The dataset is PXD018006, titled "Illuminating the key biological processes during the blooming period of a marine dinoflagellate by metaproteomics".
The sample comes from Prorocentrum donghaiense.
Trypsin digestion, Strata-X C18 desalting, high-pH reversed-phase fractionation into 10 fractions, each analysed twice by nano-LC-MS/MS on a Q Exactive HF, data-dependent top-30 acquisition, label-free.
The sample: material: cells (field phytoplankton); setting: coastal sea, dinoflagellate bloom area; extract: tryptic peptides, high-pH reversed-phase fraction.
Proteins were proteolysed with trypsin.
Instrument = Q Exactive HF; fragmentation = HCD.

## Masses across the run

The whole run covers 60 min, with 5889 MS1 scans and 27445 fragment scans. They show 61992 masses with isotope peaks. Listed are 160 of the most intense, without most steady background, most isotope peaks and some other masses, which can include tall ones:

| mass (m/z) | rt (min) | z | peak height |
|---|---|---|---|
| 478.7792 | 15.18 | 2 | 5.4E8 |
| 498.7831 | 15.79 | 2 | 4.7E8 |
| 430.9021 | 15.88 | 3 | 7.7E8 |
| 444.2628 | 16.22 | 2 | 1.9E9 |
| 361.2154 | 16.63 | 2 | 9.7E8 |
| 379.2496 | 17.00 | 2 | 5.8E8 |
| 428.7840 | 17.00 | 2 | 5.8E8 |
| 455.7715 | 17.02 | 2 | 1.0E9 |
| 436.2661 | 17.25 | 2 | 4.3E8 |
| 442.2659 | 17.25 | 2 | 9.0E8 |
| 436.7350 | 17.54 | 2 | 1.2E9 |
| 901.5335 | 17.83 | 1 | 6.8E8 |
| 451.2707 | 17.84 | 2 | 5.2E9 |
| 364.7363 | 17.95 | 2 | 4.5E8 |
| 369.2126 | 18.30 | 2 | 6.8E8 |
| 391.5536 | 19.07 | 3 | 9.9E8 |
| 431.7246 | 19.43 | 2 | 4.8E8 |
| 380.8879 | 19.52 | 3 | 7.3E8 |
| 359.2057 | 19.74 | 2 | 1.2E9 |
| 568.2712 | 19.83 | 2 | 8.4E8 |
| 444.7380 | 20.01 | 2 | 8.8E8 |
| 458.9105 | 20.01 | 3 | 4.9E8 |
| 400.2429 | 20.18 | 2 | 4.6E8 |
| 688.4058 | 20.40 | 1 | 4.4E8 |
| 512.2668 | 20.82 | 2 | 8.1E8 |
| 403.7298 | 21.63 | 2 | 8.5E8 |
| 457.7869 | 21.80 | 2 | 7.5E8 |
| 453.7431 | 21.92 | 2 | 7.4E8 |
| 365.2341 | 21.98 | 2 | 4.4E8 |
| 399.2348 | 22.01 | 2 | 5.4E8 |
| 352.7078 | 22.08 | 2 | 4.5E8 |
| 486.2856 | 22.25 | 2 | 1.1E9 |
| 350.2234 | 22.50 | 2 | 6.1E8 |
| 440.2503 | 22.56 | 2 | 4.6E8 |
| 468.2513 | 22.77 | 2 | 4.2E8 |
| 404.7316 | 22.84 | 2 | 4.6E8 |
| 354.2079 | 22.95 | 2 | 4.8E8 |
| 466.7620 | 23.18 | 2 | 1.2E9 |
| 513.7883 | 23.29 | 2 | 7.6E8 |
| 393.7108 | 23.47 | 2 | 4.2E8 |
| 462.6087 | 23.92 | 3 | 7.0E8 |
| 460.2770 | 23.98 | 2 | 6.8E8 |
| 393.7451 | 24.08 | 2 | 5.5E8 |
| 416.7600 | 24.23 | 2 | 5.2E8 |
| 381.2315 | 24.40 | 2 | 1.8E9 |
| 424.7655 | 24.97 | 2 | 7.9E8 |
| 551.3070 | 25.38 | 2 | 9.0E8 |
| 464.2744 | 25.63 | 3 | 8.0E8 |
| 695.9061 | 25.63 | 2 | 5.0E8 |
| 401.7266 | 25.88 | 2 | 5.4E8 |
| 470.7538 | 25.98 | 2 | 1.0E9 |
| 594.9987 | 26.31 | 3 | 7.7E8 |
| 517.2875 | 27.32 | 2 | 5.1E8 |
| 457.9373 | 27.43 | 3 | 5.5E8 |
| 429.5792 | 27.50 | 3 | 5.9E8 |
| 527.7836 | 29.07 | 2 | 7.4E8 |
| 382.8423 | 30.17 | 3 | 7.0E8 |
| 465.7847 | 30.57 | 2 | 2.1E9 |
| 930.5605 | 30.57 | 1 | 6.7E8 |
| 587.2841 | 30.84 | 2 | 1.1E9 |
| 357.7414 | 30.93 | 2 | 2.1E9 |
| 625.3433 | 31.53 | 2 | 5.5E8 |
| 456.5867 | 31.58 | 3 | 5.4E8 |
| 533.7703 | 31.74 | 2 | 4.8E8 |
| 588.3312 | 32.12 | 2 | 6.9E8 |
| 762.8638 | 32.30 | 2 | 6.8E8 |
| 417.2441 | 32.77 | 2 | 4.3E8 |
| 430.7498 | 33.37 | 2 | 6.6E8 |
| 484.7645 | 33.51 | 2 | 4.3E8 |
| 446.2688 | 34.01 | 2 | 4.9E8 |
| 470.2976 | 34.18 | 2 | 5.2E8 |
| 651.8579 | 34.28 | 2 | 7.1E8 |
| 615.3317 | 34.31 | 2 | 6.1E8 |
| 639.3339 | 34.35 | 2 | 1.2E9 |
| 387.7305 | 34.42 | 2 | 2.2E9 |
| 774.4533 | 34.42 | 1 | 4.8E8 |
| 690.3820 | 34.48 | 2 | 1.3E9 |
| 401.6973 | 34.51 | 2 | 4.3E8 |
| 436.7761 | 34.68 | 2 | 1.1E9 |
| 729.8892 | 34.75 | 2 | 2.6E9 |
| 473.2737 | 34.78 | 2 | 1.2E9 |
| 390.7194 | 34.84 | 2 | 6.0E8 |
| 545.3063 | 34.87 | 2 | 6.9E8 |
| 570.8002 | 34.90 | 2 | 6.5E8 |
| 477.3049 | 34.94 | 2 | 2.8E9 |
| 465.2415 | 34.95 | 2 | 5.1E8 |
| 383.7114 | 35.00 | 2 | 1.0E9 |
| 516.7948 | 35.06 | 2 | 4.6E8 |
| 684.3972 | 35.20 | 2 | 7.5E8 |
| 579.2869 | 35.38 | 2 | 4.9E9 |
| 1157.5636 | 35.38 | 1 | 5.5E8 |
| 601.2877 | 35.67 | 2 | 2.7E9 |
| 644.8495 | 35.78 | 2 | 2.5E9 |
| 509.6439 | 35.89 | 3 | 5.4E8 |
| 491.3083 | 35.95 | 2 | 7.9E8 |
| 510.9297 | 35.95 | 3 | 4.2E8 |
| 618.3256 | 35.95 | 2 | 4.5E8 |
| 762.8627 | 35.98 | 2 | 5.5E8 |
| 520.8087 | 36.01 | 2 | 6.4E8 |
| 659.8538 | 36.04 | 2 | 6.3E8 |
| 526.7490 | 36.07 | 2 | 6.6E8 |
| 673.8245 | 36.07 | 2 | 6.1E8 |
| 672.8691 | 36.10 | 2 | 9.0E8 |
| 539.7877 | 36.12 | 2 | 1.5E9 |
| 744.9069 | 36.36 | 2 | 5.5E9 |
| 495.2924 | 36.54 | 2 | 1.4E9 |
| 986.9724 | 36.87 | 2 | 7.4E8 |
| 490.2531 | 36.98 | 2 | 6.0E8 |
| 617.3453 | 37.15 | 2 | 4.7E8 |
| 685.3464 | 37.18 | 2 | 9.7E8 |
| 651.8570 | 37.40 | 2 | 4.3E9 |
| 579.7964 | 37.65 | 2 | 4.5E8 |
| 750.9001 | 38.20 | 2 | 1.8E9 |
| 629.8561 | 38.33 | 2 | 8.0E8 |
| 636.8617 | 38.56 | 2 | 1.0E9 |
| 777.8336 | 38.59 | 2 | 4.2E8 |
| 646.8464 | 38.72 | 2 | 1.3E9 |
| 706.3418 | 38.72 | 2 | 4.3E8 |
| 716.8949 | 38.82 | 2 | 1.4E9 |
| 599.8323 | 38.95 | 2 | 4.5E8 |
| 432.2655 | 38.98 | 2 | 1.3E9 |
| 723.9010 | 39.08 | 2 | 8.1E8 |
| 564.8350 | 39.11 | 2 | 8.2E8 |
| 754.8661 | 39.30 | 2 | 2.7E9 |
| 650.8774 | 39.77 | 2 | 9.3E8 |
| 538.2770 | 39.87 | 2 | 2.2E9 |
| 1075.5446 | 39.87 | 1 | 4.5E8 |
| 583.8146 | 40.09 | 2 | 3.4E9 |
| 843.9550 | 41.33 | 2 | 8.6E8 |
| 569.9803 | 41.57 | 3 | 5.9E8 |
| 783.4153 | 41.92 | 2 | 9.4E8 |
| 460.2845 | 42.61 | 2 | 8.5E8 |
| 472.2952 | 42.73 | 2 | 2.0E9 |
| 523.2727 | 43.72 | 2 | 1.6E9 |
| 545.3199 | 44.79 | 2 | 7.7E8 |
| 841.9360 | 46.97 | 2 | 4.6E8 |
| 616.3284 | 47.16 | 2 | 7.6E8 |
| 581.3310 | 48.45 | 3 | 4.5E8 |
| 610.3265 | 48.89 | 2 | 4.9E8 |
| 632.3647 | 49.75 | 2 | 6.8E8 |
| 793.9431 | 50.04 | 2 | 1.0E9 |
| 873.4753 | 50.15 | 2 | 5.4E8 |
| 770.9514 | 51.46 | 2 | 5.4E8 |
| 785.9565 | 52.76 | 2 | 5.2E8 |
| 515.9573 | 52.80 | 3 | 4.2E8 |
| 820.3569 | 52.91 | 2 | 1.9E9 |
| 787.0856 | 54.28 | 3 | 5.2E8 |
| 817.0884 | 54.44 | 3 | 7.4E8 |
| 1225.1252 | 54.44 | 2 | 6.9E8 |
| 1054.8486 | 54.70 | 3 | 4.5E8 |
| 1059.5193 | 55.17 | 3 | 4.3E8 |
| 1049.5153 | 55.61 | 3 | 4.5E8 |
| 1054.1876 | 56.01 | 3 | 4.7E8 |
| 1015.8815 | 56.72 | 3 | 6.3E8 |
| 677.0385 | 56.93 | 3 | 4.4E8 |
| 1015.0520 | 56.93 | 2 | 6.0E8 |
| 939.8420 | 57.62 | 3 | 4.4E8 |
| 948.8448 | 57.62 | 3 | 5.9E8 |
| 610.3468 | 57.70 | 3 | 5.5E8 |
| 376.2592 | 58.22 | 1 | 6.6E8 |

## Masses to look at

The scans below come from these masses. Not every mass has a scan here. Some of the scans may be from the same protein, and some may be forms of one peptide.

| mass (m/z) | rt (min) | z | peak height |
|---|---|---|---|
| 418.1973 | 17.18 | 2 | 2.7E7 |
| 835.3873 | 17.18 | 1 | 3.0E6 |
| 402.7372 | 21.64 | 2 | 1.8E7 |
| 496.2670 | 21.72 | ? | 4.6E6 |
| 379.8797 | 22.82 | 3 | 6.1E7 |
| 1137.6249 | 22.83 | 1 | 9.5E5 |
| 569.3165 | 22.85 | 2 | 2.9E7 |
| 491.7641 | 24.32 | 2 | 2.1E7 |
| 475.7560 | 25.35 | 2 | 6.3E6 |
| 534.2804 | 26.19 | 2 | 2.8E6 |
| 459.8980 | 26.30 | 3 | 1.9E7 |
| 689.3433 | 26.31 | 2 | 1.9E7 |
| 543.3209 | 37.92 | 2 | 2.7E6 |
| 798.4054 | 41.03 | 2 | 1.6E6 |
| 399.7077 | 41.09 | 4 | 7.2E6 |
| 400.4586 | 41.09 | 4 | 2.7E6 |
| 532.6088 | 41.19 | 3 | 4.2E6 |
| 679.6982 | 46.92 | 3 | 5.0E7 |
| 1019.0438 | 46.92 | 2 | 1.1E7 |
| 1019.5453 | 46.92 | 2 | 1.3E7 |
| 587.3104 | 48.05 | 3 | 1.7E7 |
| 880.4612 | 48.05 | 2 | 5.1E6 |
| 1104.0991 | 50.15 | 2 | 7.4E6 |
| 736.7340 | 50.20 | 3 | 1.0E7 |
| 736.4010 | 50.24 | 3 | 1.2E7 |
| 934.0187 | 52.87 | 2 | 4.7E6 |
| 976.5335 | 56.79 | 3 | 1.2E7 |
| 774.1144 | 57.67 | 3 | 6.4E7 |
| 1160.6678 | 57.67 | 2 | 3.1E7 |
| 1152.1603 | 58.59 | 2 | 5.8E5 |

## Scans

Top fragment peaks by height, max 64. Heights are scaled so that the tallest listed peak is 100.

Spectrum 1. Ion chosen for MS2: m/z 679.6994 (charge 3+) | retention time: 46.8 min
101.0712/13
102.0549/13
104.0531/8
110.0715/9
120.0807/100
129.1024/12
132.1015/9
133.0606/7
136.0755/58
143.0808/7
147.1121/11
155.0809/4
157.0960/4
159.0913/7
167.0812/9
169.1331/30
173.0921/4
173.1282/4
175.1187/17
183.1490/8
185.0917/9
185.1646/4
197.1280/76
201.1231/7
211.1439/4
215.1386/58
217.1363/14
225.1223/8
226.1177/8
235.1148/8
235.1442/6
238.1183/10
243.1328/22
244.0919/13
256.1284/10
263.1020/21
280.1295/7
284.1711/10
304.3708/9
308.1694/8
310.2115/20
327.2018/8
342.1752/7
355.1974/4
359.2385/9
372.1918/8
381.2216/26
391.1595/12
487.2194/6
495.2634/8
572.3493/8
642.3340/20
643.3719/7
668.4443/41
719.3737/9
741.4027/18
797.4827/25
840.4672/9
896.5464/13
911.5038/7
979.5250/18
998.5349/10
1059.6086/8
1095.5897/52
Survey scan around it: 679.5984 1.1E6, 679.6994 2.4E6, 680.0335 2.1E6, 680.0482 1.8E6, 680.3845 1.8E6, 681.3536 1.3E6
Ranking:
1. ELFDQPVLPSAVVFNPHK [near certain]
Assignments: {"147.1121": "y1+", "284.1711": "y2+", "381.2216": "y3+", "495.2634": "y4+", "642.3340": "y5+", "741.4027": "y6+", "840.4672": "y7+", "911.5038": "y8+", "998.5349": "y9+", "1095.5897": "y10+", "243.1328": "b2+", "129.1024": "y1-H2O+", "225.1223": "b2-H2O+", "372.1918": "b3-H2O+", "487.2194": "b4-H2O+", "102.0549": "a1+", "215.1386": "a2+", "238.1183": "internal PSA-H2O", "256.1284": "internal PSA", "310.2115": "internal PVL", "355.1974": "internal PSAV", "391.1595": "internal FDQ", "101.0712": "imm(Q)", "110.0715": "imm(H)", "120.0807": "imm(F)"}

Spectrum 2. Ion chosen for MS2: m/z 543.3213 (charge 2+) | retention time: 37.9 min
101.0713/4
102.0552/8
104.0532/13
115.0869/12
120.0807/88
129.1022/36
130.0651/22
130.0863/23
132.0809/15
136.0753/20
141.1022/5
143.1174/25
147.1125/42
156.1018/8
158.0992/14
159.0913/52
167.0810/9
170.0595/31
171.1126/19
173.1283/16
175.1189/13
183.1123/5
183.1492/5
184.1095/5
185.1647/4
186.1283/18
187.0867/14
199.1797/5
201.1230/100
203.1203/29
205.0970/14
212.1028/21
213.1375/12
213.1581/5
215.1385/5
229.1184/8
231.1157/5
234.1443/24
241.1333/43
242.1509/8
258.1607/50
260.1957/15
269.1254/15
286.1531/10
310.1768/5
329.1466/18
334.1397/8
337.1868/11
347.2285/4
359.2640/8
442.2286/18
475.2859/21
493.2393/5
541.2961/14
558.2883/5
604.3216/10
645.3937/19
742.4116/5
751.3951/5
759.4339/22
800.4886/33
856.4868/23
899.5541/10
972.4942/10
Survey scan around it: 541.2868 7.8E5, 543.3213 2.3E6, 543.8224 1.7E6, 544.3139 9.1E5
Ranking:
1. WVAEQLVLK [near certain]
Assignments: {"147.1125": "y1+", "260.1957": "y2+", "359.2640": "y3+", "800.4886": "y7+", "899.5541": "y8+", "286.1531": "b2+", "129.1022": "y1-H2O+", "130.0863": "y1-NH3+", "258.1607": "a2+", "329.1466": "internal AEQ", "442.2286": "internal AEQL", "101.0713": "imm(Q)", "102.0552": "imm(E)", "159.0913": "imm(W)"}

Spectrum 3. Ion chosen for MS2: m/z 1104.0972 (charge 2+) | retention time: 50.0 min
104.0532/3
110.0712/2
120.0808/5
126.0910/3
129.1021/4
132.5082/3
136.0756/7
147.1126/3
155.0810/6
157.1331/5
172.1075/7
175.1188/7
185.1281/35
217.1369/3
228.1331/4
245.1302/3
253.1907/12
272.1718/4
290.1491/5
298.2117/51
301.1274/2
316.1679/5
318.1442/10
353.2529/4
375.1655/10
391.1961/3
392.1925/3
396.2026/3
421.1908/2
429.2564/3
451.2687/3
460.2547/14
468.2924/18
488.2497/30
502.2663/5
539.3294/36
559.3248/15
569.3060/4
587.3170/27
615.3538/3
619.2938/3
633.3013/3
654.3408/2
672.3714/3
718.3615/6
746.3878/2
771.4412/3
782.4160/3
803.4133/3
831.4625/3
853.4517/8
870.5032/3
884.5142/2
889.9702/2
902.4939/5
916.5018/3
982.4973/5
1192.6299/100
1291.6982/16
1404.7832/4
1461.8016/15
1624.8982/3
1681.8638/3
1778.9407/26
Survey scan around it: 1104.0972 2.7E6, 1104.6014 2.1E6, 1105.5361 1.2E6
Ranking:
1. IAIMPGYGLVPIEAQDAPPVR [near certain]
Assignments: {"175.1188": "y1+", "468.2924": "y4+", "539.3294": "y5+", "782.4160": "y7+", "853.4517": "y8+", "982.4973": "y9+", "1192.6299": "y11+", "1291.6982": "y12+", "1404.7832": "y13+", "1461.8016": "y14+", "1778.9407": "y17+", "889.9702": "y17++", "185.1281": "b2+", "298.2117": "b3+", "429.2564": "b4+", "746.3878": "b7+", "803.4133": "b8+", "916.5018": "b9+", "451.2687": "y4-NH3+", "157.1331": "a2+", "155.0810": "internal PG", "217.1369": "internal IM-CO", "245.1302": "internal IM", "316.1679": "internal AIM", "318.1442": "internal PGY", "375.1655": "internal PGYG", "391.1961": "internal GYGL", "488.2497": "internal PGYGL", "587.3170": "internal PGYGLV", "104.0532": "imm(M)", "136.0756": "imm(Y)"}

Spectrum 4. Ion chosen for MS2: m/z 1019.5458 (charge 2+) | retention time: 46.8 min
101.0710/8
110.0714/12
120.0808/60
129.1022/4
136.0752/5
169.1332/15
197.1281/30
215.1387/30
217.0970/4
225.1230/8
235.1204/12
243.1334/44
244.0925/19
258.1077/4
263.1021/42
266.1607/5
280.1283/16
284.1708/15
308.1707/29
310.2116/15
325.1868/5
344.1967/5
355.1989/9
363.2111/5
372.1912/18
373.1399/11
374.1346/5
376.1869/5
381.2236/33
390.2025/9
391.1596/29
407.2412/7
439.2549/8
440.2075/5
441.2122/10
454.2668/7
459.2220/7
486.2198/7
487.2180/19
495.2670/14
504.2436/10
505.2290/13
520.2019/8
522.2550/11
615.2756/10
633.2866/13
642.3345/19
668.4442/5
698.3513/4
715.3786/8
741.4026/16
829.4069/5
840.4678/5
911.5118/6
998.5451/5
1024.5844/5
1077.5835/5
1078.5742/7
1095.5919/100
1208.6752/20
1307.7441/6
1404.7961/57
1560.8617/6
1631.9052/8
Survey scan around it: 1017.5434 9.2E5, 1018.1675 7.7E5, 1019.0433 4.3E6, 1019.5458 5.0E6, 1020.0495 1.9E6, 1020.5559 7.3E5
Ranking:
1. ELFDQPVLPSAVVFNPHK isolated at M+1 [near certain]
Assignments: {"284.1708": "y2+", "381.2236": "y3+", "495.2670": "y4+", "642.3345": "y5+", "741.4026": "y6+", "840.4678": "y7+", "911.5118": "y8+", "998.5451": "y9+", "1095.5919": "y10+", "1208.6752": "y11+", "1307.7441": "y12+", "1404.7961": "y13+", "243.1334": "b2+", "390.2025": "b3+", "505.2290": "b4+", "633.2866": "b5+", "829.4069": "b7+", "129.1022": "y1-H2O+", "266.1607": "y2-H2O+", "363.2111": "y3-H2O+", "1077.5835": "y10-H2O+", "1078.5742": "y10-NH3+", "225.1230": "b2-H2O+", "372.1912": "b3-H2O+", "487.2180": "b4-H2O+", "615.2756": "b5-H2O+", "215.1387": "a2+", "169.1332": "internal PV-CO", "197.1281": "internal PV", "235.1204": "internal PH", "244.0925": "internal DQ", "263.1021": "internal FD", "310.2116": "internal PVL", "325.1868": "internal QPV", "355.1989": "internal PSAV", "376.1869": "internal LFD", "391.1596": "internal FDQ", "454.2668": "internal PSAVV", "504.2436": "internal LFDQ", "101.0710": "imm(Q)", "110.0714": "imm(H)", "120.0808": "imm(F)"}

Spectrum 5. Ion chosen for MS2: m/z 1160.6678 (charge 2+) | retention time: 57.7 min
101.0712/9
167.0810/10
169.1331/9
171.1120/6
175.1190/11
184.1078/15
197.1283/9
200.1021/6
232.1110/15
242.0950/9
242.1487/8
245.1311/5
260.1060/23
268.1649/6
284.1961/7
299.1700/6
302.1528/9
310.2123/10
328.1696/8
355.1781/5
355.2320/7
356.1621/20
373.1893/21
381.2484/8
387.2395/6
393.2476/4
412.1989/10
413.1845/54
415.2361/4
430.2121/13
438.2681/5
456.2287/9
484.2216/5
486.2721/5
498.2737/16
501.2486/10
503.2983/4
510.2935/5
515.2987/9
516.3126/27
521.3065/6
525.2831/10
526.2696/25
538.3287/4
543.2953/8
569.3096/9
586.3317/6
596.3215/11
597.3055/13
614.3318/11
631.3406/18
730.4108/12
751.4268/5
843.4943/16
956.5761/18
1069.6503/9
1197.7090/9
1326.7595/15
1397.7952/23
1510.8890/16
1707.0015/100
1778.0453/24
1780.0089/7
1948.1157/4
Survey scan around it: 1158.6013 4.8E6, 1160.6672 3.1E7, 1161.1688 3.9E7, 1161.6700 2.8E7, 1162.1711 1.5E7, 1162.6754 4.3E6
Ranking:
1. QMLGLAPVLAEQLLLVDEVIR [near certain]
Assignments: {"175.1190": "y1+", "516.3126": "y4+", "631.3406": "y5+", "730.4108": "y6+", "843.4943": "y7+", "956.5761": "y8+", "1069.6503": "y9+", "1197.7090": "y10+", "1326.7595": "y11+", "1397.7952": "y12+", "1510.8890": "y13+", "1707.0015": "y15+", "1778.0453": "y16+", "260.1060": "b2+", "373.1893": "b3+", "430.2121": "b4+", "543.2953": "b5+", "614.3318": "b6+", "242.0950": "b2-H2O+", "355.1781": "b3-H2O+", "356.1621": "b3-NH3+", "412.1989": "b4-H2O+", "413.1845": "b4-NH3+", "525.2831": "b5-H2O+", "526.2696": "b5-NH3+", "596.3215": "b6-H2O+", "597.3055": "b6-NH3+", "101.0712": "a1+", "232.1110": "a2+", "515.2987": "a5+", "169.1331": "internal PV-CO", "171.1120": "internal LG", "197.1283": "internal PV", "242.1487": "internal QL", "245.1311": "internal ML", "268.1649": "internal APV", "284.1961": "internal LGL", "302.1528": "internal MLG", "310.2123": "internal PVL", "355.2320": "internal QLL", "381.2484": "internal LAPV", "415.2361": "internal MLGL", "510.2935": "internal PVLAE"}

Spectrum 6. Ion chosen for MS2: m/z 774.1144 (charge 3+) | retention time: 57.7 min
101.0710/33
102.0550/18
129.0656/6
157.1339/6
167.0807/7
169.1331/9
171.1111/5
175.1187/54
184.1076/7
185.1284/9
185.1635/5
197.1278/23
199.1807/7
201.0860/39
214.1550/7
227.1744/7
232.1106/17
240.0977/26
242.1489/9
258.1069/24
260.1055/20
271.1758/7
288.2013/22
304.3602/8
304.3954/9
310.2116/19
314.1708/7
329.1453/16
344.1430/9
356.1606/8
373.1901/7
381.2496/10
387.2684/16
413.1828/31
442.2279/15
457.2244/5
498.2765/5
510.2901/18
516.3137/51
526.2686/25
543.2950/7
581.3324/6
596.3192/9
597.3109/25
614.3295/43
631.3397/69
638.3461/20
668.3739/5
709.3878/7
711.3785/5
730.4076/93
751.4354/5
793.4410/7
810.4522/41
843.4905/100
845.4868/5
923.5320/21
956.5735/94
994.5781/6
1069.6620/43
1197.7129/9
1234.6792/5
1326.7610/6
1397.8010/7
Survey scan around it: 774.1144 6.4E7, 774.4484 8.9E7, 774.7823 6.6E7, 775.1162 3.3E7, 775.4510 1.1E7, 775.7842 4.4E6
The same neutral mass as scan 5, at another charge and at about the same time. Shared peaks include scan 5's y5+, y6+, y7+, y8+, y9+, y10+, y11+ and y12+.
Ranking:
1. QMLGLAPVLAEQLLLVDEVIR [near certain]
Assignments: {"175.1187": "y1+", "288.2013": "y2+", "387.2684": "y3+", "516.3137": "y4+", "631.3397": "y5+", "730.4076": "y6+", "843.4905": "y7+", "956.5735": "y8+", "1069.6620": "y9+", "1197.7129": "y10+", "1326.7610": "y11+", "1397.8010": "y12+", "260.1055": "b2+", "373.1901": "b3+", "543.2950": "b5+", "614.3295": "b6+", "711.3785": "b7+", "810.4522": "b8+", "923.5320": "b9+", "994.5781": "b10+", "271.1758": "y2-NH3+", "845.4868": "y15-NH3++", "356.1606": "b3-NH3+", "413.1828": "b4-NH3+", "526.2686": "b5-NH3+", "596.3192": "b6-H2O+", "597.3109": "b6-NH3+", "101.0710": "a1+", "232.1106": "a2+", "157.1339": "internal LA-CO", "169.1331": "internal PV-CO", "171.1111": "internal LG", "185.1284": "internal LA", "197.1278": "internal PV", "199.1807": "internal LL-CO", "201.0860": "internal AE", "214.1550": "internal QL-CO", "227.1744": "internal LL", "240.0977": "internal EQ-H2O", "242.1489": "internal QL", "258.1069": "internal EQ", "310.2116": "internal PVL", "314.1708": "internal LAE", "329.1453": "internal AEQ", "344.1430": "internal VDE", "381.2496": "internal LAPV", "442.2279": "internal LAEQ", "510.2901": "internal PVLAE", "638.3461": "internal PVLAEQ", "102.0550": "imm(E)"}

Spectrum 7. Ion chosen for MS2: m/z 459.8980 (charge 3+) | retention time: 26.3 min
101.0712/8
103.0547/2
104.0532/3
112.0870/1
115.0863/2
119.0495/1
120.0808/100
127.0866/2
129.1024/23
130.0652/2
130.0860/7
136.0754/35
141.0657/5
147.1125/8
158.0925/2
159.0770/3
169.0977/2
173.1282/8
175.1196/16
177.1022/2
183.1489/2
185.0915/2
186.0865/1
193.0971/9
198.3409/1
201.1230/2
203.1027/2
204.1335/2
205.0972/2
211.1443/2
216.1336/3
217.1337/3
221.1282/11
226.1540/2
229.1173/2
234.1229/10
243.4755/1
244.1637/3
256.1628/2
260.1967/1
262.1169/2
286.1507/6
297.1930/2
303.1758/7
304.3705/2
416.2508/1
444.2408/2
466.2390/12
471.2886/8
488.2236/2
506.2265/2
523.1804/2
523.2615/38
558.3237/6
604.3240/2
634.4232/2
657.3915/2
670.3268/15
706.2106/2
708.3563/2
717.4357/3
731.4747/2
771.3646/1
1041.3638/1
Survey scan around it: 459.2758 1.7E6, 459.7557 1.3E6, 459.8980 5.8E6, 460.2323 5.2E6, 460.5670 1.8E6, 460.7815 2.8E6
Ranking:
1. SKVEYTFGYQR [near certain]
Assignments: {"175.1196": "y1+", "303.1758": "y2+", "466.2390": "y3+", "523.2615": "y4+", "670.3268": "y5+", "771.3646": "y6+", "216.1336": "b2+", "444.2408": "b4+", "708.3563": "b6+", "158.0925": "y1-NH3+", "286.1507": "y2-NH3+", "506.2265": "y4-NH3+", "297.1930": "b3-H2O+", "416.2508": "a4+", "177.1022": "internal FG-CO", "201.1230": "internal VE-CO", "205.0972": "internal FG", "229.1173": "internal VE", "101.0712": "imm(Q)", "112.0870": "imm(R-NH3)", "120.0808": "imm(F)", "136.0754": "imm(Y)"}

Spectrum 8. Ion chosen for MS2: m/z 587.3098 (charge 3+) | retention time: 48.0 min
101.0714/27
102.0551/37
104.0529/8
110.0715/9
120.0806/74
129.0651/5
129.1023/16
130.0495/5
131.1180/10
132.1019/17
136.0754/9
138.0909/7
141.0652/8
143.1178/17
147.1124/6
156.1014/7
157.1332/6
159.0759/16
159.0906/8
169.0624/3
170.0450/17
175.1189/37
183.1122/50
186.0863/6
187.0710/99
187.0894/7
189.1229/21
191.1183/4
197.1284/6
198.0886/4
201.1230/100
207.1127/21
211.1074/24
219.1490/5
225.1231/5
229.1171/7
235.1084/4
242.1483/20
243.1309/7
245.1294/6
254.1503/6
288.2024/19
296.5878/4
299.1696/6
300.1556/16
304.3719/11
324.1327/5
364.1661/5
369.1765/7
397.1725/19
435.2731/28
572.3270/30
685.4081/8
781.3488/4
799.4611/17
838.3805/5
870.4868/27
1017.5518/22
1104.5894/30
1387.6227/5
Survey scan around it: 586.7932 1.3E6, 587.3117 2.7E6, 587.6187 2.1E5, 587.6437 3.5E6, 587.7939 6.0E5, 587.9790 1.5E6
Ranking:
1. EVGELQSFANLHFLR [near certain]
Assignments: {"175.1189": "y1+", "288.2024": "y2+", "435.2731": "y3+", "572.3270": "y4+", "685.4081": "y5+", "799.4611": "y6+", "870.4868": "y7+", "1017.5518": "y8+", "1104.5894": "y9+", "229.1171": "b2+", "211.1074": "b2-H2O+", "397.1725": "b4-H2O+", "102.0551": "a1+", "201.1230": "a2+", "159.0759": "internal GE-CO", "186.0863": "internal AN", "187.0710": "internal GE", "207.1127": "internal SF-CO", "225.1231": "internal EL-H2O", "235.1084": "internal SF", "242.1483": "internal LQ", "243.1309": "internal EL", "299.1696": "internal ANL", "300.1556": "internal GEL", "101.0714": "imm(Q)", "110.0715": "imm(H)", "120.0806": "imm(F)"}

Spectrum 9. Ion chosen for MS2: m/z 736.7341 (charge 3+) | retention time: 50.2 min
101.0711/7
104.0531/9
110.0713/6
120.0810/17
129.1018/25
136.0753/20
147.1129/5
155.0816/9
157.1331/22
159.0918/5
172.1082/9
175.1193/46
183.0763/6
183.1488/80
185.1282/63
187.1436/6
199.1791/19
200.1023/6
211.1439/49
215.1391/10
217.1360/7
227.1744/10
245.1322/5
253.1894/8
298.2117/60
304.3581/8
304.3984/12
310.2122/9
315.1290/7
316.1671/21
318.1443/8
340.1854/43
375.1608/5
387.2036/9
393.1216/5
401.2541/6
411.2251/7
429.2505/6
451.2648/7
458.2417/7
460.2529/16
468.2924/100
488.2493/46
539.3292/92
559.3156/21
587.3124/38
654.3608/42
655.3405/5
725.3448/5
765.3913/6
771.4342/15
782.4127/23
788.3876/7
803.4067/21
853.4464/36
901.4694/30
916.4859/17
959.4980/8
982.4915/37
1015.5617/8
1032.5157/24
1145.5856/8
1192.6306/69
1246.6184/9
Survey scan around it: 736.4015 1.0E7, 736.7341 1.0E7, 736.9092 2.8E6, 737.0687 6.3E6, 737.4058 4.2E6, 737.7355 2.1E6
Ranking:
1. IAIMPGYGLVPIEAQDAPPVR isolated at M+1 [near certain]
Assignments: {"175.1193": "y1+", "468.2924": "y4+", "539.3292": "y5+", "654.3608": "y6+", "782.4127": "y7+", "853.4464": "y8+", "982.4915": "y9+", "1192.6306": "y11+", "185.1282": "b2+", "298.2117": "b3+", "429.2505": "b4+", "803.4067": "b8+", "916.4859": "b9+", "1015.5617": "b10+", "451.2648": "y4-NH3+", "765.3913": "y7-NH3+", "157.1331": "a2+", "401.2541": "a4+", "155.0816": "internal PG", "172.1082": "internal AQ-CO", "183.1488": "internal PI-CO", "200.1023": "internal AQ", "211.1439": "internal PI", "217.1360": "internal IM-CO", "245.1322": "internal IM", "310.2122": "internal LVP", "315.1290": "internal AQD", "316.1671": "internal AIM", "318.1443": "internal PGY", "340.1854": "internal PIE", "411.2251": "internal PIEA", "488.2493": "internal PGYGL", "101.0711": "imm(Q)", "104.0531": "imm(M)", "136.0753": "imm(Y)"}

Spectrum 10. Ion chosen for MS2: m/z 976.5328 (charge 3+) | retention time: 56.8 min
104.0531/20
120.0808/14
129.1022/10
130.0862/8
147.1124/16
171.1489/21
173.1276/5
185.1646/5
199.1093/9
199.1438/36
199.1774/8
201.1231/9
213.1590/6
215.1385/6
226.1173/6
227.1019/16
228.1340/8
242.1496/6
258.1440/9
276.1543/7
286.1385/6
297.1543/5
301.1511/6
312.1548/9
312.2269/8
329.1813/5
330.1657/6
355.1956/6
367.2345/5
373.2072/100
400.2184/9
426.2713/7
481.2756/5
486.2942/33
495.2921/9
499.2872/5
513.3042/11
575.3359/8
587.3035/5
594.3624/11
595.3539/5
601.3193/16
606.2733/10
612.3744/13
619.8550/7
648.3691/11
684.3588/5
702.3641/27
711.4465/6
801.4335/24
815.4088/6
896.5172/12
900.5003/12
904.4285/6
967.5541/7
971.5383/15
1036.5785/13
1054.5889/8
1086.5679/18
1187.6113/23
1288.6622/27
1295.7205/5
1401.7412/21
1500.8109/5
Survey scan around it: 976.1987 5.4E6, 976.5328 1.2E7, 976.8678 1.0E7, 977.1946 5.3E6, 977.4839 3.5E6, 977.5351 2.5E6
Ranking:
1. VVINSVVNAASIAGMVLTTDAVVTDLPEK isolated at M+1 [near certain]
Assignments: {"147.1124": "y1+", "276.1543": "y2+", "373.2072": "y3+", "486.2942": "y4+", "601.3193": "y5+", "702.3641": "y6+", "801.4335": "y7+", "900.5003": "y8+", "971.5383": "y9+", "1086.5679": "y10+", "1187.6113": "y11+", "1288.6622": "y12+", "1401.7412": "y13+", "1500.8109": "y14+", "199.1438": "b2+", "312.2269": "b3+", "426.2713": "b4+", "513.3042": "b5+", "612.3744": "b6+", "896.5172": "b9+", "967.5541": "b10+", "1054.5889": "b11+", "1295.7205": "b14+", "129.1022": "y1-H2O+", "130.0862": "y1-NH3+", "258.1440": "y2-H2O+", "355.1956": "y3-H2O+", "684.3588": "y6-H2O+", "495.2921": "b5-H2O+", "594.3624": "b6-H2O+", "1036.5785": "b11-H2O+", "171.1489": "a2+", "173.1276": "internal SI-CO", "185.1646": "internal VI-CO", "199.1093": "internal PE-CO", "201.1231": "internal SI", "213.1590": "internal VI", "215.1385": "internal LT", "227.1019": "internal PE", "228.1340": "internal IN", "242.1496": "internal IAG", "286.1385": "internal DAV", "301.1511": "internal NSV", "312.1548": "internal TDL-H2O", "329.1813": "internal SIAG", "330.1657": "internal TDL", "400.2184": "internal NSVV", "104.0531": "imm(M)"}

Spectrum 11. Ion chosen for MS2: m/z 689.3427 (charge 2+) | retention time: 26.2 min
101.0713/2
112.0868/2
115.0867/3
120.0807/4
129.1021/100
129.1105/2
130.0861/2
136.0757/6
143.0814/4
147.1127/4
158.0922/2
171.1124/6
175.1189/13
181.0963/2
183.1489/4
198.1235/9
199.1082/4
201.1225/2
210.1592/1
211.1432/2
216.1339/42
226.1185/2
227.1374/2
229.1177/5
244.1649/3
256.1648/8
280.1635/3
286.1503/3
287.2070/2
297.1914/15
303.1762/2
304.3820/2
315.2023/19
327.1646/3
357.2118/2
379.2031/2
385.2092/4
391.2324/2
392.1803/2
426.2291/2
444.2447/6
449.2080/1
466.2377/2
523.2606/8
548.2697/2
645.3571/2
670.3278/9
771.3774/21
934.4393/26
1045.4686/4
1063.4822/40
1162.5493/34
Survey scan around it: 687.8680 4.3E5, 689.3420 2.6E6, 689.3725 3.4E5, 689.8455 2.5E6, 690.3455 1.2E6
The same neutral mass as scan 7, in a different charge state and at about the same time. The peaks in common include that scan's b2+, b4+, y1+, y2+, y3+, y4+, y5+ and y6+.
Ranking:
1. SKVEYTFGYQR [near certain]
Assignments: {"175.1189": "y1+", "303.1762": "y2+", "466.2377": "y3+", "523.2606": "y4+", "670.3278": "y5+", "771.3774": "y6+", "934.4393": "y7+", "1063.4822": "y8+", "1162.5493": "y9+", "216.1339": "b2+", "315.2023": "b3+", "444.2447": "b4+", "158.0922": "y1-NH3+", "286.1503": "y2-NH3+", "1045.4686": "y8-H2O+", "198.1235": "b2-H2O+", "199.1082": "b2-NH3+", "297.1914": "b3-H2O+", "426.2291": "b4-H2O+", "287.2070": "a3+", "201.1225": "internal VE-CO", "229.1177": "internal VE", "357.2118": "internal KVE", "392.1803": "internal VEY", "101.0713": "imm(Q)", "112.0868": "imm(R-NH3)", "120.0807": "imm(F)", "136.0757": "imm(Y)"}

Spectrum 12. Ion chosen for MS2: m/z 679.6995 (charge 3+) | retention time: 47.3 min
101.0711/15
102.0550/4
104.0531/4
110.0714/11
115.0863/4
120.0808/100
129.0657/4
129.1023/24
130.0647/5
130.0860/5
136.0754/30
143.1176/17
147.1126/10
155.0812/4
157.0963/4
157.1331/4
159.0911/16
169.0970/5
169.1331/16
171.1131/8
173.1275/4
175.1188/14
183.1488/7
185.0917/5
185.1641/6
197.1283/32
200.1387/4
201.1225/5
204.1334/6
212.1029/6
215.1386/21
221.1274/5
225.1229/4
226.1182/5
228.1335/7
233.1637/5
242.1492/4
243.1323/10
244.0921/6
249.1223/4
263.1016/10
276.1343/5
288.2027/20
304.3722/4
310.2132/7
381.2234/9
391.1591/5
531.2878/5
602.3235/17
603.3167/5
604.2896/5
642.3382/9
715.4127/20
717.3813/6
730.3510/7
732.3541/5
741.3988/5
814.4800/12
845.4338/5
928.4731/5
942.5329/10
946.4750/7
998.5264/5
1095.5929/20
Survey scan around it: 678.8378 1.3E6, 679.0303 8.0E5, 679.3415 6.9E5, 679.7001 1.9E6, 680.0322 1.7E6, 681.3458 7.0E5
The same precursor as scan 1. The peaks in common include that scan's b2+, y1+, y3+, y5+, y6+, y9+ and y10+.
Ranking:
1. ELFDQPVLPSAVVFNPHK [very likely]
Assignments: {"147.1126": "y1+", "381.2234": "y3+", "642.3382": "y5+", "741.3988": "y6+", "998.5264": "y9+", "1095.5929": "y10+", "243.1323": "b2+", "730.3510": "b6+", "129.1023": "y1-H2O+", "130.0860": "y1-NH3+", "225.1229": "b2-H2O+", "102.0550": "a1+", "215.1386": "a2+", "310.2132": "internal PVL", "391.1591": "internal FDQ", "101.0711": "imm(Q)", "110.0714": "imm(H)", "120.0808": "imm(F)"}

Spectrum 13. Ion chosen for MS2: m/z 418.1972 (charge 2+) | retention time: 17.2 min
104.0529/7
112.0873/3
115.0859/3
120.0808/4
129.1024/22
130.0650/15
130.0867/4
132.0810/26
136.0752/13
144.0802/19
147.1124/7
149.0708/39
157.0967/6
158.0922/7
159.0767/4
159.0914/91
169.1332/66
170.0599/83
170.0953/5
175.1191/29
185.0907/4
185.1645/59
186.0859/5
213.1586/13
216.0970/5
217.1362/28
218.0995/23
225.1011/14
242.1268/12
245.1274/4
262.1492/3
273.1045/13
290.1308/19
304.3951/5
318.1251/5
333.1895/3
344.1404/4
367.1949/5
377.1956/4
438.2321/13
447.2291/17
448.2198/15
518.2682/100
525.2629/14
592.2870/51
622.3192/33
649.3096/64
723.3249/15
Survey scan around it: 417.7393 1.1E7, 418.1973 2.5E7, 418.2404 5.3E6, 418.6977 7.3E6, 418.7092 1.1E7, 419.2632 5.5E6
Ranking:
1. WMANASR [near certain]
Assignments: {"175.1191": "y1+", "262.1492": "y2+", "333.1895": "y3+", "447.2291": "y4+", "518.2682": "y5+", "649.3096": "y6+", "318.1251": "b2+", "158.0922": "y1-NH3+", "245.1274": "y2-NH3+", "290.1308": "a2+", "104.0529": "imm(M)", "112.0873": "imm(R-NH3)", "159.0914": "imm(W)"}

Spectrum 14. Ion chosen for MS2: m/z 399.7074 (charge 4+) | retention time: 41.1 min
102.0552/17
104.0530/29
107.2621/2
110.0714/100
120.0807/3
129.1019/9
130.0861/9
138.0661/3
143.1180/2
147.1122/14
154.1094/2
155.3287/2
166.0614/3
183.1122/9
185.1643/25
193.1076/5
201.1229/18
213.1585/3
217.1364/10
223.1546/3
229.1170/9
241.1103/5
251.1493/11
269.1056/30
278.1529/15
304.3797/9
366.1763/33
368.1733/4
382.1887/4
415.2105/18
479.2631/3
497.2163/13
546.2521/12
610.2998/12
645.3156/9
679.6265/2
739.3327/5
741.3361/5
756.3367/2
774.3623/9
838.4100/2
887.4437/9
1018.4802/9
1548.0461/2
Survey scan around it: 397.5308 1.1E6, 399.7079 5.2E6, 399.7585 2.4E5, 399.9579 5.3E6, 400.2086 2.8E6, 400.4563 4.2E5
Ranking:
1. VLDLHMIEVMHMK [near certain]
Assignments: {"147.1122": "y1+", "278.1529": "y2+", "415.2105": "y3+", "546.2521": "y4+", "645.3156": "y5+", "774.3623": "y6+", "887.4437": "y7+", "1018.4802": "y8+", "213.1585": "b2+", "129.1019": "y1-H2O+", "130.0861": "y1-NH3+", "185.1643": "a2+", "201.1229": "internal LD-CO", "223.1546": "internal LH-CO", "229.1170": "internal LD", "241.1103": "internal HM-CO", "251.1493": "internal LH", "269.1056": "internal HM", "366.1763": "internal DLH", "368.1733": "internal VMH", "382.1887": "internal LHM", "479.2631": "internal LDLH", "497.2163": "internal DLHM", "102.0552": "imm(E)", "104.0530": "imm(M)", "110.0714": "imm(H)"}

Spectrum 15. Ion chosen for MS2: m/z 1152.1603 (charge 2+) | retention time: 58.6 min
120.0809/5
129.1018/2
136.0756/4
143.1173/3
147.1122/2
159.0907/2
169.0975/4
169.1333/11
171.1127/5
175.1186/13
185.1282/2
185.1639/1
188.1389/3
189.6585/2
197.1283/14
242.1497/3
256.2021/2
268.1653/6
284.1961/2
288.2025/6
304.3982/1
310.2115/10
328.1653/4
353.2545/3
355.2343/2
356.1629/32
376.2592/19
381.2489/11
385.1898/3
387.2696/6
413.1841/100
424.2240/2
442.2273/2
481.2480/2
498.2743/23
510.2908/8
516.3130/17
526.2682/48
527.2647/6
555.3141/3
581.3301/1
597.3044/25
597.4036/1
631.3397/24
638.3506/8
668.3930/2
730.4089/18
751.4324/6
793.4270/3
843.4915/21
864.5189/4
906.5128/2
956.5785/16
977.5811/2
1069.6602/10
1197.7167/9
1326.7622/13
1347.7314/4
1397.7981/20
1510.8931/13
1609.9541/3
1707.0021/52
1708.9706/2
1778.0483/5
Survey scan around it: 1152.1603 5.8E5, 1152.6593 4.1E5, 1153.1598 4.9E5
Compared with scan 5, the neutral mass is about 17.01 Da lighter. The peaks in common include that scan's y8+, y9+, y10+, y11+, y12+, y13+, y15+ and y16+. Shifted by that mass: scan 5's b5+ to 526.2682, b6+ to 597.3044.
Ranking:
1. (-17.03)-QMLGLAPVLAEQLLLVDEVIR [near certain]
Assignments: {"175.1186": "y1+", "288.2025": "y2+", "387.2696": "y3+", "516.3130": "y4+", "631.3397": "y5+", "730.4089": "y6+", "843.4915": "y7+", "956.5785": "y8+", "1069.6602": "y9+", "1197.7167": "y10+", "1326.7622": "y11+", "1397.7981": "y12+", "1510.8931": "y13+", "1609.9541": "y14+", "1707.0021": "y15+", "1778.0483": "y16+", "356.1629": "b3+", "413.1841": "b4+", "526.2682": "b5+", "597.3044": "b6+", "793.4270": "b8+", "906.5128": "b9+", "1347.7314": "b13+", "328.1653": "a3+", "385.1898": "a4+", "498.2743": "a5+", "143.1173": "internal LG-CO", "169.0975": "internal AP", "169.1333": "internal PV-CO", "171.1127": "internal LG", "185.1282": "internal LA", "197.1283": "internal PV", "242.1497": "internal QL", "268.1653": "internal APV", "284.1961": "internal LGL", "310.2115": "internal PVL", "355.2343": "internal QLL", "381.2489": "internal LAPV", "442.2273": "internal LAEQ", "510.2908": "internal PVLAE", "638.3506": "internal PVLAEQ"}

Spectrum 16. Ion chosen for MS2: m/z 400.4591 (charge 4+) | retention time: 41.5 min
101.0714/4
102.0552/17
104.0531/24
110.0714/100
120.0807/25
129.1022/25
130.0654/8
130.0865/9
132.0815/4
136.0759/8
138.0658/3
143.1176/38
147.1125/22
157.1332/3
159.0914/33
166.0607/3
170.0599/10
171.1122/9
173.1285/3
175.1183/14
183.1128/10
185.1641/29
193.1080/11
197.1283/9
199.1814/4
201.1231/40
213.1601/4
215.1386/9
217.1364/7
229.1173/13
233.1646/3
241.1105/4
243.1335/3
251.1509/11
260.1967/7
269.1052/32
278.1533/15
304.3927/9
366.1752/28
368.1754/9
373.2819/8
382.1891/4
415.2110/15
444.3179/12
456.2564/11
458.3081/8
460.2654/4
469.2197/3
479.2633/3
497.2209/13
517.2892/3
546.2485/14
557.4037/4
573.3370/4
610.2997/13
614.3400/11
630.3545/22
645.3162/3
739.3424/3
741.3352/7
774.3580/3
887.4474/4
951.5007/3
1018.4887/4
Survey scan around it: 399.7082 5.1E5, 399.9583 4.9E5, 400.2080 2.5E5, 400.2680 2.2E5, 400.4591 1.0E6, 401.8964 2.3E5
Ranking:
1. VLDLHMIEVMHMK isolated at M+3 [near certain]
Assignments: {"147.1125": "y1+", "278.1533": "y2+", "415.2110": "y3+", "546.2485": "y4+", "645.3162": "y5+", "774.3580": "y6+", "887.4474": "y7+", "1018.4887": "y8+", "213.1601": "b2+", "951.5007": "b8+", "129.1022": "y1-H2O+", "130.0865": "y1-NH3+", "185.1641": "a2+", "366.1752": "internal DLH", "368.1754": "internal VMH", "382.1891": "internal LHM", "479.2633": "internal LDLH", "497.2209": "internal DLHM", "102.0552": "imm(E)", "104.0531": "imm(M)", "110.0714": "imm(H)"}

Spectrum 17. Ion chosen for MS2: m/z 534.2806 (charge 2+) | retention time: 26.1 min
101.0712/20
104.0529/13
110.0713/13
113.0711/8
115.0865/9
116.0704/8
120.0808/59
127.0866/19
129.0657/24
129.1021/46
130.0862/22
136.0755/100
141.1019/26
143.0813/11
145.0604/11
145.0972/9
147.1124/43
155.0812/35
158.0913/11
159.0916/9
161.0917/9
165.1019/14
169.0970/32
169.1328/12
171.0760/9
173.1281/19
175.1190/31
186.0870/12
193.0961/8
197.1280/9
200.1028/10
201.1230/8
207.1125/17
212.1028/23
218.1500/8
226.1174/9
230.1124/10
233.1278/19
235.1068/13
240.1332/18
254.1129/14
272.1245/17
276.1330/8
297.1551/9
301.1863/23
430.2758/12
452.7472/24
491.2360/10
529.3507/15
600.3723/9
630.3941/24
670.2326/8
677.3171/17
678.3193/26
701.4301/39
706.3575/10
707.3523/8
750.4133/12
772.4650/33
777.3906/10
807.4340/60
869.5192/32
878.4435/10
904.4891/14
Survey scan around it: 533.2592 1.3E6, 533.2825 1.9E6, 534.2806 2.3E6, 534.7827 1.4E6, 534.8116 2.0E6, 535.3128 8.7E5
Ranking:
1. YPGGFQATVK [very likely]
Assignments: {"147.1124": "y1+", "750.4133": "y7+", "807.4340": "y8+", "904.4891": "y9+", "452.7472": "y9++", "129.1021": "y1-H2O+", "130.0862": "y1-NH3+", "233.1278": "a2+", "212.1028": "internal PGG", "101.0712": "imm(Q)", "120.0808": "imm(F)", "136.0755": "imm(Y)"}

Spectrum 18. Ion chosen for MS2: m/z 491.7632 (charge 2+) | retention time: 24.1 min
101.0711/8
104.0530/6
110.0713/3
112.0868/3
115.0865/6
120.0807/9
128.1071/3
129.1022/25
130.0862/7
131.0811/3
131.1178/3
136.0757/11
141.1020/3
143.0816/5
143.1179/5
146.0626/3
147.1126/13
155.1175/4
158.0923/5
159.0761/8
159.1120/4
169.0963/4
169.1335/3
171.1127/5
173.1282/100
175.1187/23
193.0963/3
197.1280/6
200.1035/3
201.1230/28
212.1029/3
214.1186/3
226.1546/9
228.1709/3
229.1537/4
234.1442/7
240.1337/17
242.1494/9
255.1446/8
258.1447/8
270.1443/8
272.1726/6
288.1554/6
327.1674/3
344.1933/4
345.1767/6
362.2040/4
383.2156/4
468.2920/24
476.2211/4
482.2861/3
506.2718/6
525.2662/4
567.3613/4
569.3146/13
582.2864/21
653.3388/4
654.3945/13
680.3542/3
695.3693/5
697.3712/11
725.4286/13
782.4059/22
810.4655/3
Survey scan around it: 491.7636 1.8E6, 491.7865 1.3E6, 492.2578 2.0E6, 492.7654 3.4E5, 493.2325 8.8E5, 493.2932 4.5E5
Ranking:
1. SLSLGYQSK [near certain]
Assignments: {"147.1126": "y1+", "234.1442": "y2+", "362.2040": "y3+", "525.2662": "y4+", "582.2864": "y5+", "695.3693": "y6+", "782.4059": "y7+", "201.1230": "b2+", "288.1554": "b3+", "129.1022": "y1-H2O+", "130.0862": "y1-NH3+", "344.1933": "y3-H2O+", "345.1767": "y3-NH3+", "270.1443": "b3-H2O+", "173.1282": "a2+", "143.1179": "internal LG-CO", "171.1127": "internal LG", "240.1337": "internal SLG-H2O", "258.1447": "internal SLG", "101.0711": "imm(Q)", "136.0757": "imm(Y)"}

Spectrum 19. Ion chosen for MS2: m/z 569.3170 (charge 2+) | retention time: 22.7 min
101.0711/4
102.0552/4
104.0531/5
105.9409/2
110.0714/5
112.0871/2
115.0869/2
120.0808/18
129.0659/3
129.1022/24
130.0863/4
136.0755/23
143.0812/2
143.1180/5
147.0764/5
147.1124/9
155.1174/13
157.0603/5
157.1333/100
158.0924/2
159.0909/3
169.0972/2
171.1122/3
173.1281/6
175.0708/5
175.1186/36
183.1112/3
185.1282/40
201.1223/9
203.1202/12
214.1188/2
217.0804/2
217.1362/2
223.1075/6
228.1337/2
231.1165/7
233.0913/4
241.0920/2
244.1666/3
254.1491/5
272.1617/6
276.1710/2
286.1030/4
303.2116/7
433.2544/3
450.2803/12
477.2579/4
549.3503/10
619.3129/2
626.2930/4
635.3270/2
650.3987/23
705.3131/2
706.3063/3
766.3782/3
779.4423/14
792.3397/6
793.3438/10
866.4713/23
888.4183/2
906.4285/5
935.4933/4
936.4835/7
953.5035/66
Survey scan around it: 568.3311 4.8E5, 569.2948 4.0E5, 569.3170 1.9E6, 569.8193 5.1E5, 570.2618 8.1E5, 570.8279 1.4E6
Ranking:
1. ALSSETVFKR [near certain]
Assignments: {"175.1186": "y1+", "303.2116": "y2+", "450.2803": "y3+", "549.3503": "y4+", "650.3987": "y5+", "779.4423": "y6+", "866.4713": "y7+", "953.5035": "y8+", "477.2579": "y8++", "185.1282": "b2+", "272.1617": "b3+", "158.0924": "y1-NH3+", "433.2544": "y3-NH3+", "935.4933": "y8-H2O+", "936.4835": "y8-NH3+", "254.1491": "b3-H2O+", "157.1333": "a2+", "244.1666": "a3+", "147.0764": "internal SS-CO", "157.0603": "internal SS-H2O", "173.1281": "internal LS-CO", "175.0708": "internal SS", "183.1112": "internal LS-H2O", "201.1223": "internal LS", "217.0804": "internal SE", "276.1710": "internal FK", "102.0552": "imm(E)", "112.0871": "imm(R-NH3)", "120.0808": "imm(F)"}

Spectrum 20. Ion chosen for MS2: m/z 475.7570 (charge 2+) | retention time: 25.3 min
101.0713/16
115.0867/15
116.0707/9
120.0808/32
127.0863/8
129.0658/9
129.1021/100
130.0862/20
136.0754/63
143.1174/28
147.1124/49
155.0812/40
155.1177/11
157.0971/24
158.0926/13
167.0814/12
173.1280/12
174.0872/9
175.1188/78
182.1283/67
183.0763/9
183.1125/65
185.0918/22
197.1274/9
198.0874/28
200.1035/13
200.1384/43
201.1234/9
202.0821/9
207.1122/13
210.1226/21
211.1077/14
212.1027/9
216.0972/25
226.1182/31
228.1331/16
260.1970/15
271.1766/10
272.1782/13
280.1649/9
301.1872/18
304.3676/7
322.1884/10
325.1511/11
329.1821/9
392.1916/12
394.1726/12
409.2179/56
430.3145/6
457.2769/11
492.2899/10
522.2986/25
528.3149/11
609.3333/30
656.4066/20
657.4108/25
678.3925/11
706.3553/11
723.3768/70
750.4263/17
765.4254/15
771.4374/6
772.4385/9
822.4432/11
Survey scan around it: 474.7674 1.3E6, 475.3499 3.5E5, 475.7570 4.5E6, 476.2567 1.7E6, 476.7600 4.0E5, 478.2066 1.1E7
Ranking:
1. QVNSISFR [near certain]
Assignments: {"175.1188": "y1+", "322.1884": "y2+", "409.2179": "y3+", "522.2986": "y4+", "609.3333": "y5+", "723.3768": "y6+", "822.4432": "y7+", "228.1331": "b2+", "158.0926": "y1-NH3+", "392.1916": "y3-NH3+", "706.3553": "y6-NH3+", "210.1226": "b2-H2O+", "211.1077": "b2-NH3+", "325.1511": "b3-NH3+", "101.0713": "a1+", "200.1384": "a2+", "120.0808": "imm(F)"}

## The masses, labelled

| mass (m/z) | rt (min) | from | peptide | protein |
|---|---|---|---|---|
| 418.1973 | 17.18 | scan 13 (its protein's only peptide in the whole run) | WMANASR | PCI domain-containing protein (A0ABN9TZS1) (rests on one peptide) |
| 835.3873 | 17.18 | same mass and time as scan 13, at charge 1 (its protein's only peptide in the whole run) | WMANASR | PCI domain-containing protein (A0ABN9TZS1) (rests on one peptide) |
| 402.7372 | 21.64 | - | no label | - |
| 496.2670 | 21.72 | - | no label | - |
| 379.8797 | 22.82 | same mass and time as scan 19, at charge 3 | ALSSETVFKR | Thioredoxin domain-containing protein (A0ABN9X3G2) |
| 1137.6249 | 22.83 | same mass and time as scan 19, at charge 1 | ALSSETVFKR | Thioredoxin domain-containing protein (A0ABN9X3G2) |
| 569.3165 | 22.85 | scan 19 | ALSSETVFKR | Thioredoxin domain-containing protein (A0ABN9X3G2) |
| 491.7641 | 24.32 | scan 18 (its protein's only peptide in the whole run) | SLSLGYQSK | Protein HGH1 homolog (A0ABN9RH44) (rests on one peptide) |
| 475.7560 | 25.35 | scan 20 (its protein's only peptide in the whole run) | QVNSISFR | Intraflagellar transport protein 122 homolog (A0ABN9PQV3) (rests on one peptide) |
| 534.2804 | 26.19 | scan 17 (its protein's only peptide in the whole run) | YPGGFQATVK | DRBM domain-containing protein (A0ABN9Q9X4) (rests on one peptide) |
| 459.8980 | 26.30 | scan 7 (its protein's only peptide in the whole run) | SKVEYTFGYQR | Uncharacterized protein (A0ABN9WY38) (rests on one peptide) |
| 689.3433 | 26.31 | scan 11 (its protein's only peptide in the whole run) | SKVEYTFGYQR | Uncharacterized protein (A0ABN9WY38) (rests on one peptide) |
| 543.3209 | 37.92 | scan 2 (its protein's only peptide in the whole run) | WVAEQLVLK | Carrier domain-containing protein (A0ABN9XZ40) (rests on one peptide) |
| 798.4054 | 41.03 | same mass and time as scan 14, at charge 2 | VLDLHMIEVMHMK | T-complex protein 1 subunit zeta (A0ABN9VJF4) |
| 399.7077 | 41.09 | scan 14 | VLDLHMIEVMHMK | T-complex protein 1 subunit zeta (A0ABN9VJF4) |
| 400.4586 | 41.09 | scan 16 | VLDLHMIEVMHMK isolated at M+3 | T-complex protein 1 subunit zeta (A0ABN9VJF4) |
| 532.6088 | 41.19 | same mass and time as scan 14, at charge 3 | VLDLHMIEVMHMK | T-complex protein 1 subunit zeta (A0ABN9VJF4) |
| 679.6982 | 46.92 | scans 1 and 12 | ELFDQPVLPSAVVFNPHK | Thioredoxin domain-containing protein (A0ABN9X3G2) |
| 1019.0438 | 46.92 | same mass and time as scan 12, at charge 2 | ELFDQPVLPSAVVFNPHK | Thioredoxin domain-containing protein (A0ABN9X3G2) |
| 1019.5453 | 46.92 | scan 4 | ELFDQPVLPSAVVFNPHK isolated at M+1 | Thioredoxin domain-containing protein (A0ABN9X3G2) |
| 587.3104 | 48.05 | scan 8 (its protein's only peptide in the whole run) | EVGELQSFANLHFLR | Carboxypeptidase (A0ABN9QVX1) (rests on one peptide) |
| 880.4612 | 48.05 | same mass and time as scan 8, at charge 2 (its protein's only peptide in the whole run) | EVGELQSFANLHFLR | Carboxypeptidase (A0ABN9QVX1) (rests on one peptide) |
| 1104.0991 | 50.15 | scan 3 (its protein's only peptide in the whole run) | IAIMPGYGLVPIEAQDAPPVR | Uncharacterized protein (A0ABN9WHS9) (rests on one peptide) |
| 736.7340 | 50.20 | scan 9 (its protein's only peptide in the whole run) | IAIMPGYGLVPIEAQDAPPVR isolated at M+1 | Uncharacterized protein (A0ABN9WHS9) (rests on one peptide) |
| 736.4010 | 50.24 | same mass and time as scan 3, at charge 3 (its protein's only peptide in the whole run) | IAIMPGYGLVPIEAQDAPPVR | Uncharacterized protein (A0ABN9WHS9) (rests on one peptide) |
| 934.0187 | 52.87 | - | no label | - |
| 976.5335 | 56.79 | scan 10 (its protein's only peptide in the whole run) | VVINSVVNAASIAGMVLTTDAVVTDLPEK isolated at M+1 | Molecular chaperone GroEL (A0ABN9Q2R6) (rests on one peptide) |
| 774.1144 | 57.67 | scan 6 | QMLGLAPVLAEQLLLVDEVIR | T-complex protein 1 subunit zeta (A0ABN9VJF4) |
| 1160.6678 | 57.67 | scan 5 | QMLGLAPVLAEQLLLVDEVIR | T-complex protein 1 subunit zeta (A0ABN9VJF4) |
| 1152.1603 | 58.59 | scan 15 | (-17.03)-QMLGLAPVLAEQLLLVDEVIR | T-complex protein 1 subunit zeta (A0ABN9VJF4) |

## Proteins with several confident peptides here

- Scans 1, 4, 12 and 19: 2 peptides of Thioredoxin domain-containing protein (PCOR1329_LOCUS72077, A0ABN9X3G2, Prorocentrum cordatum). These scans cover residues 70-79 and 235-252 of its 333 residues.
- Scans 5, 6, 14, 15 and 16: 2 peptides of T-complex protein 1 subunit zeta (PCOR1329_LOCUS58610, A0ABN9VJF4, Prorocentrum cordatum). These scans cover residues 133-145 and 452-472 of its 480 residues.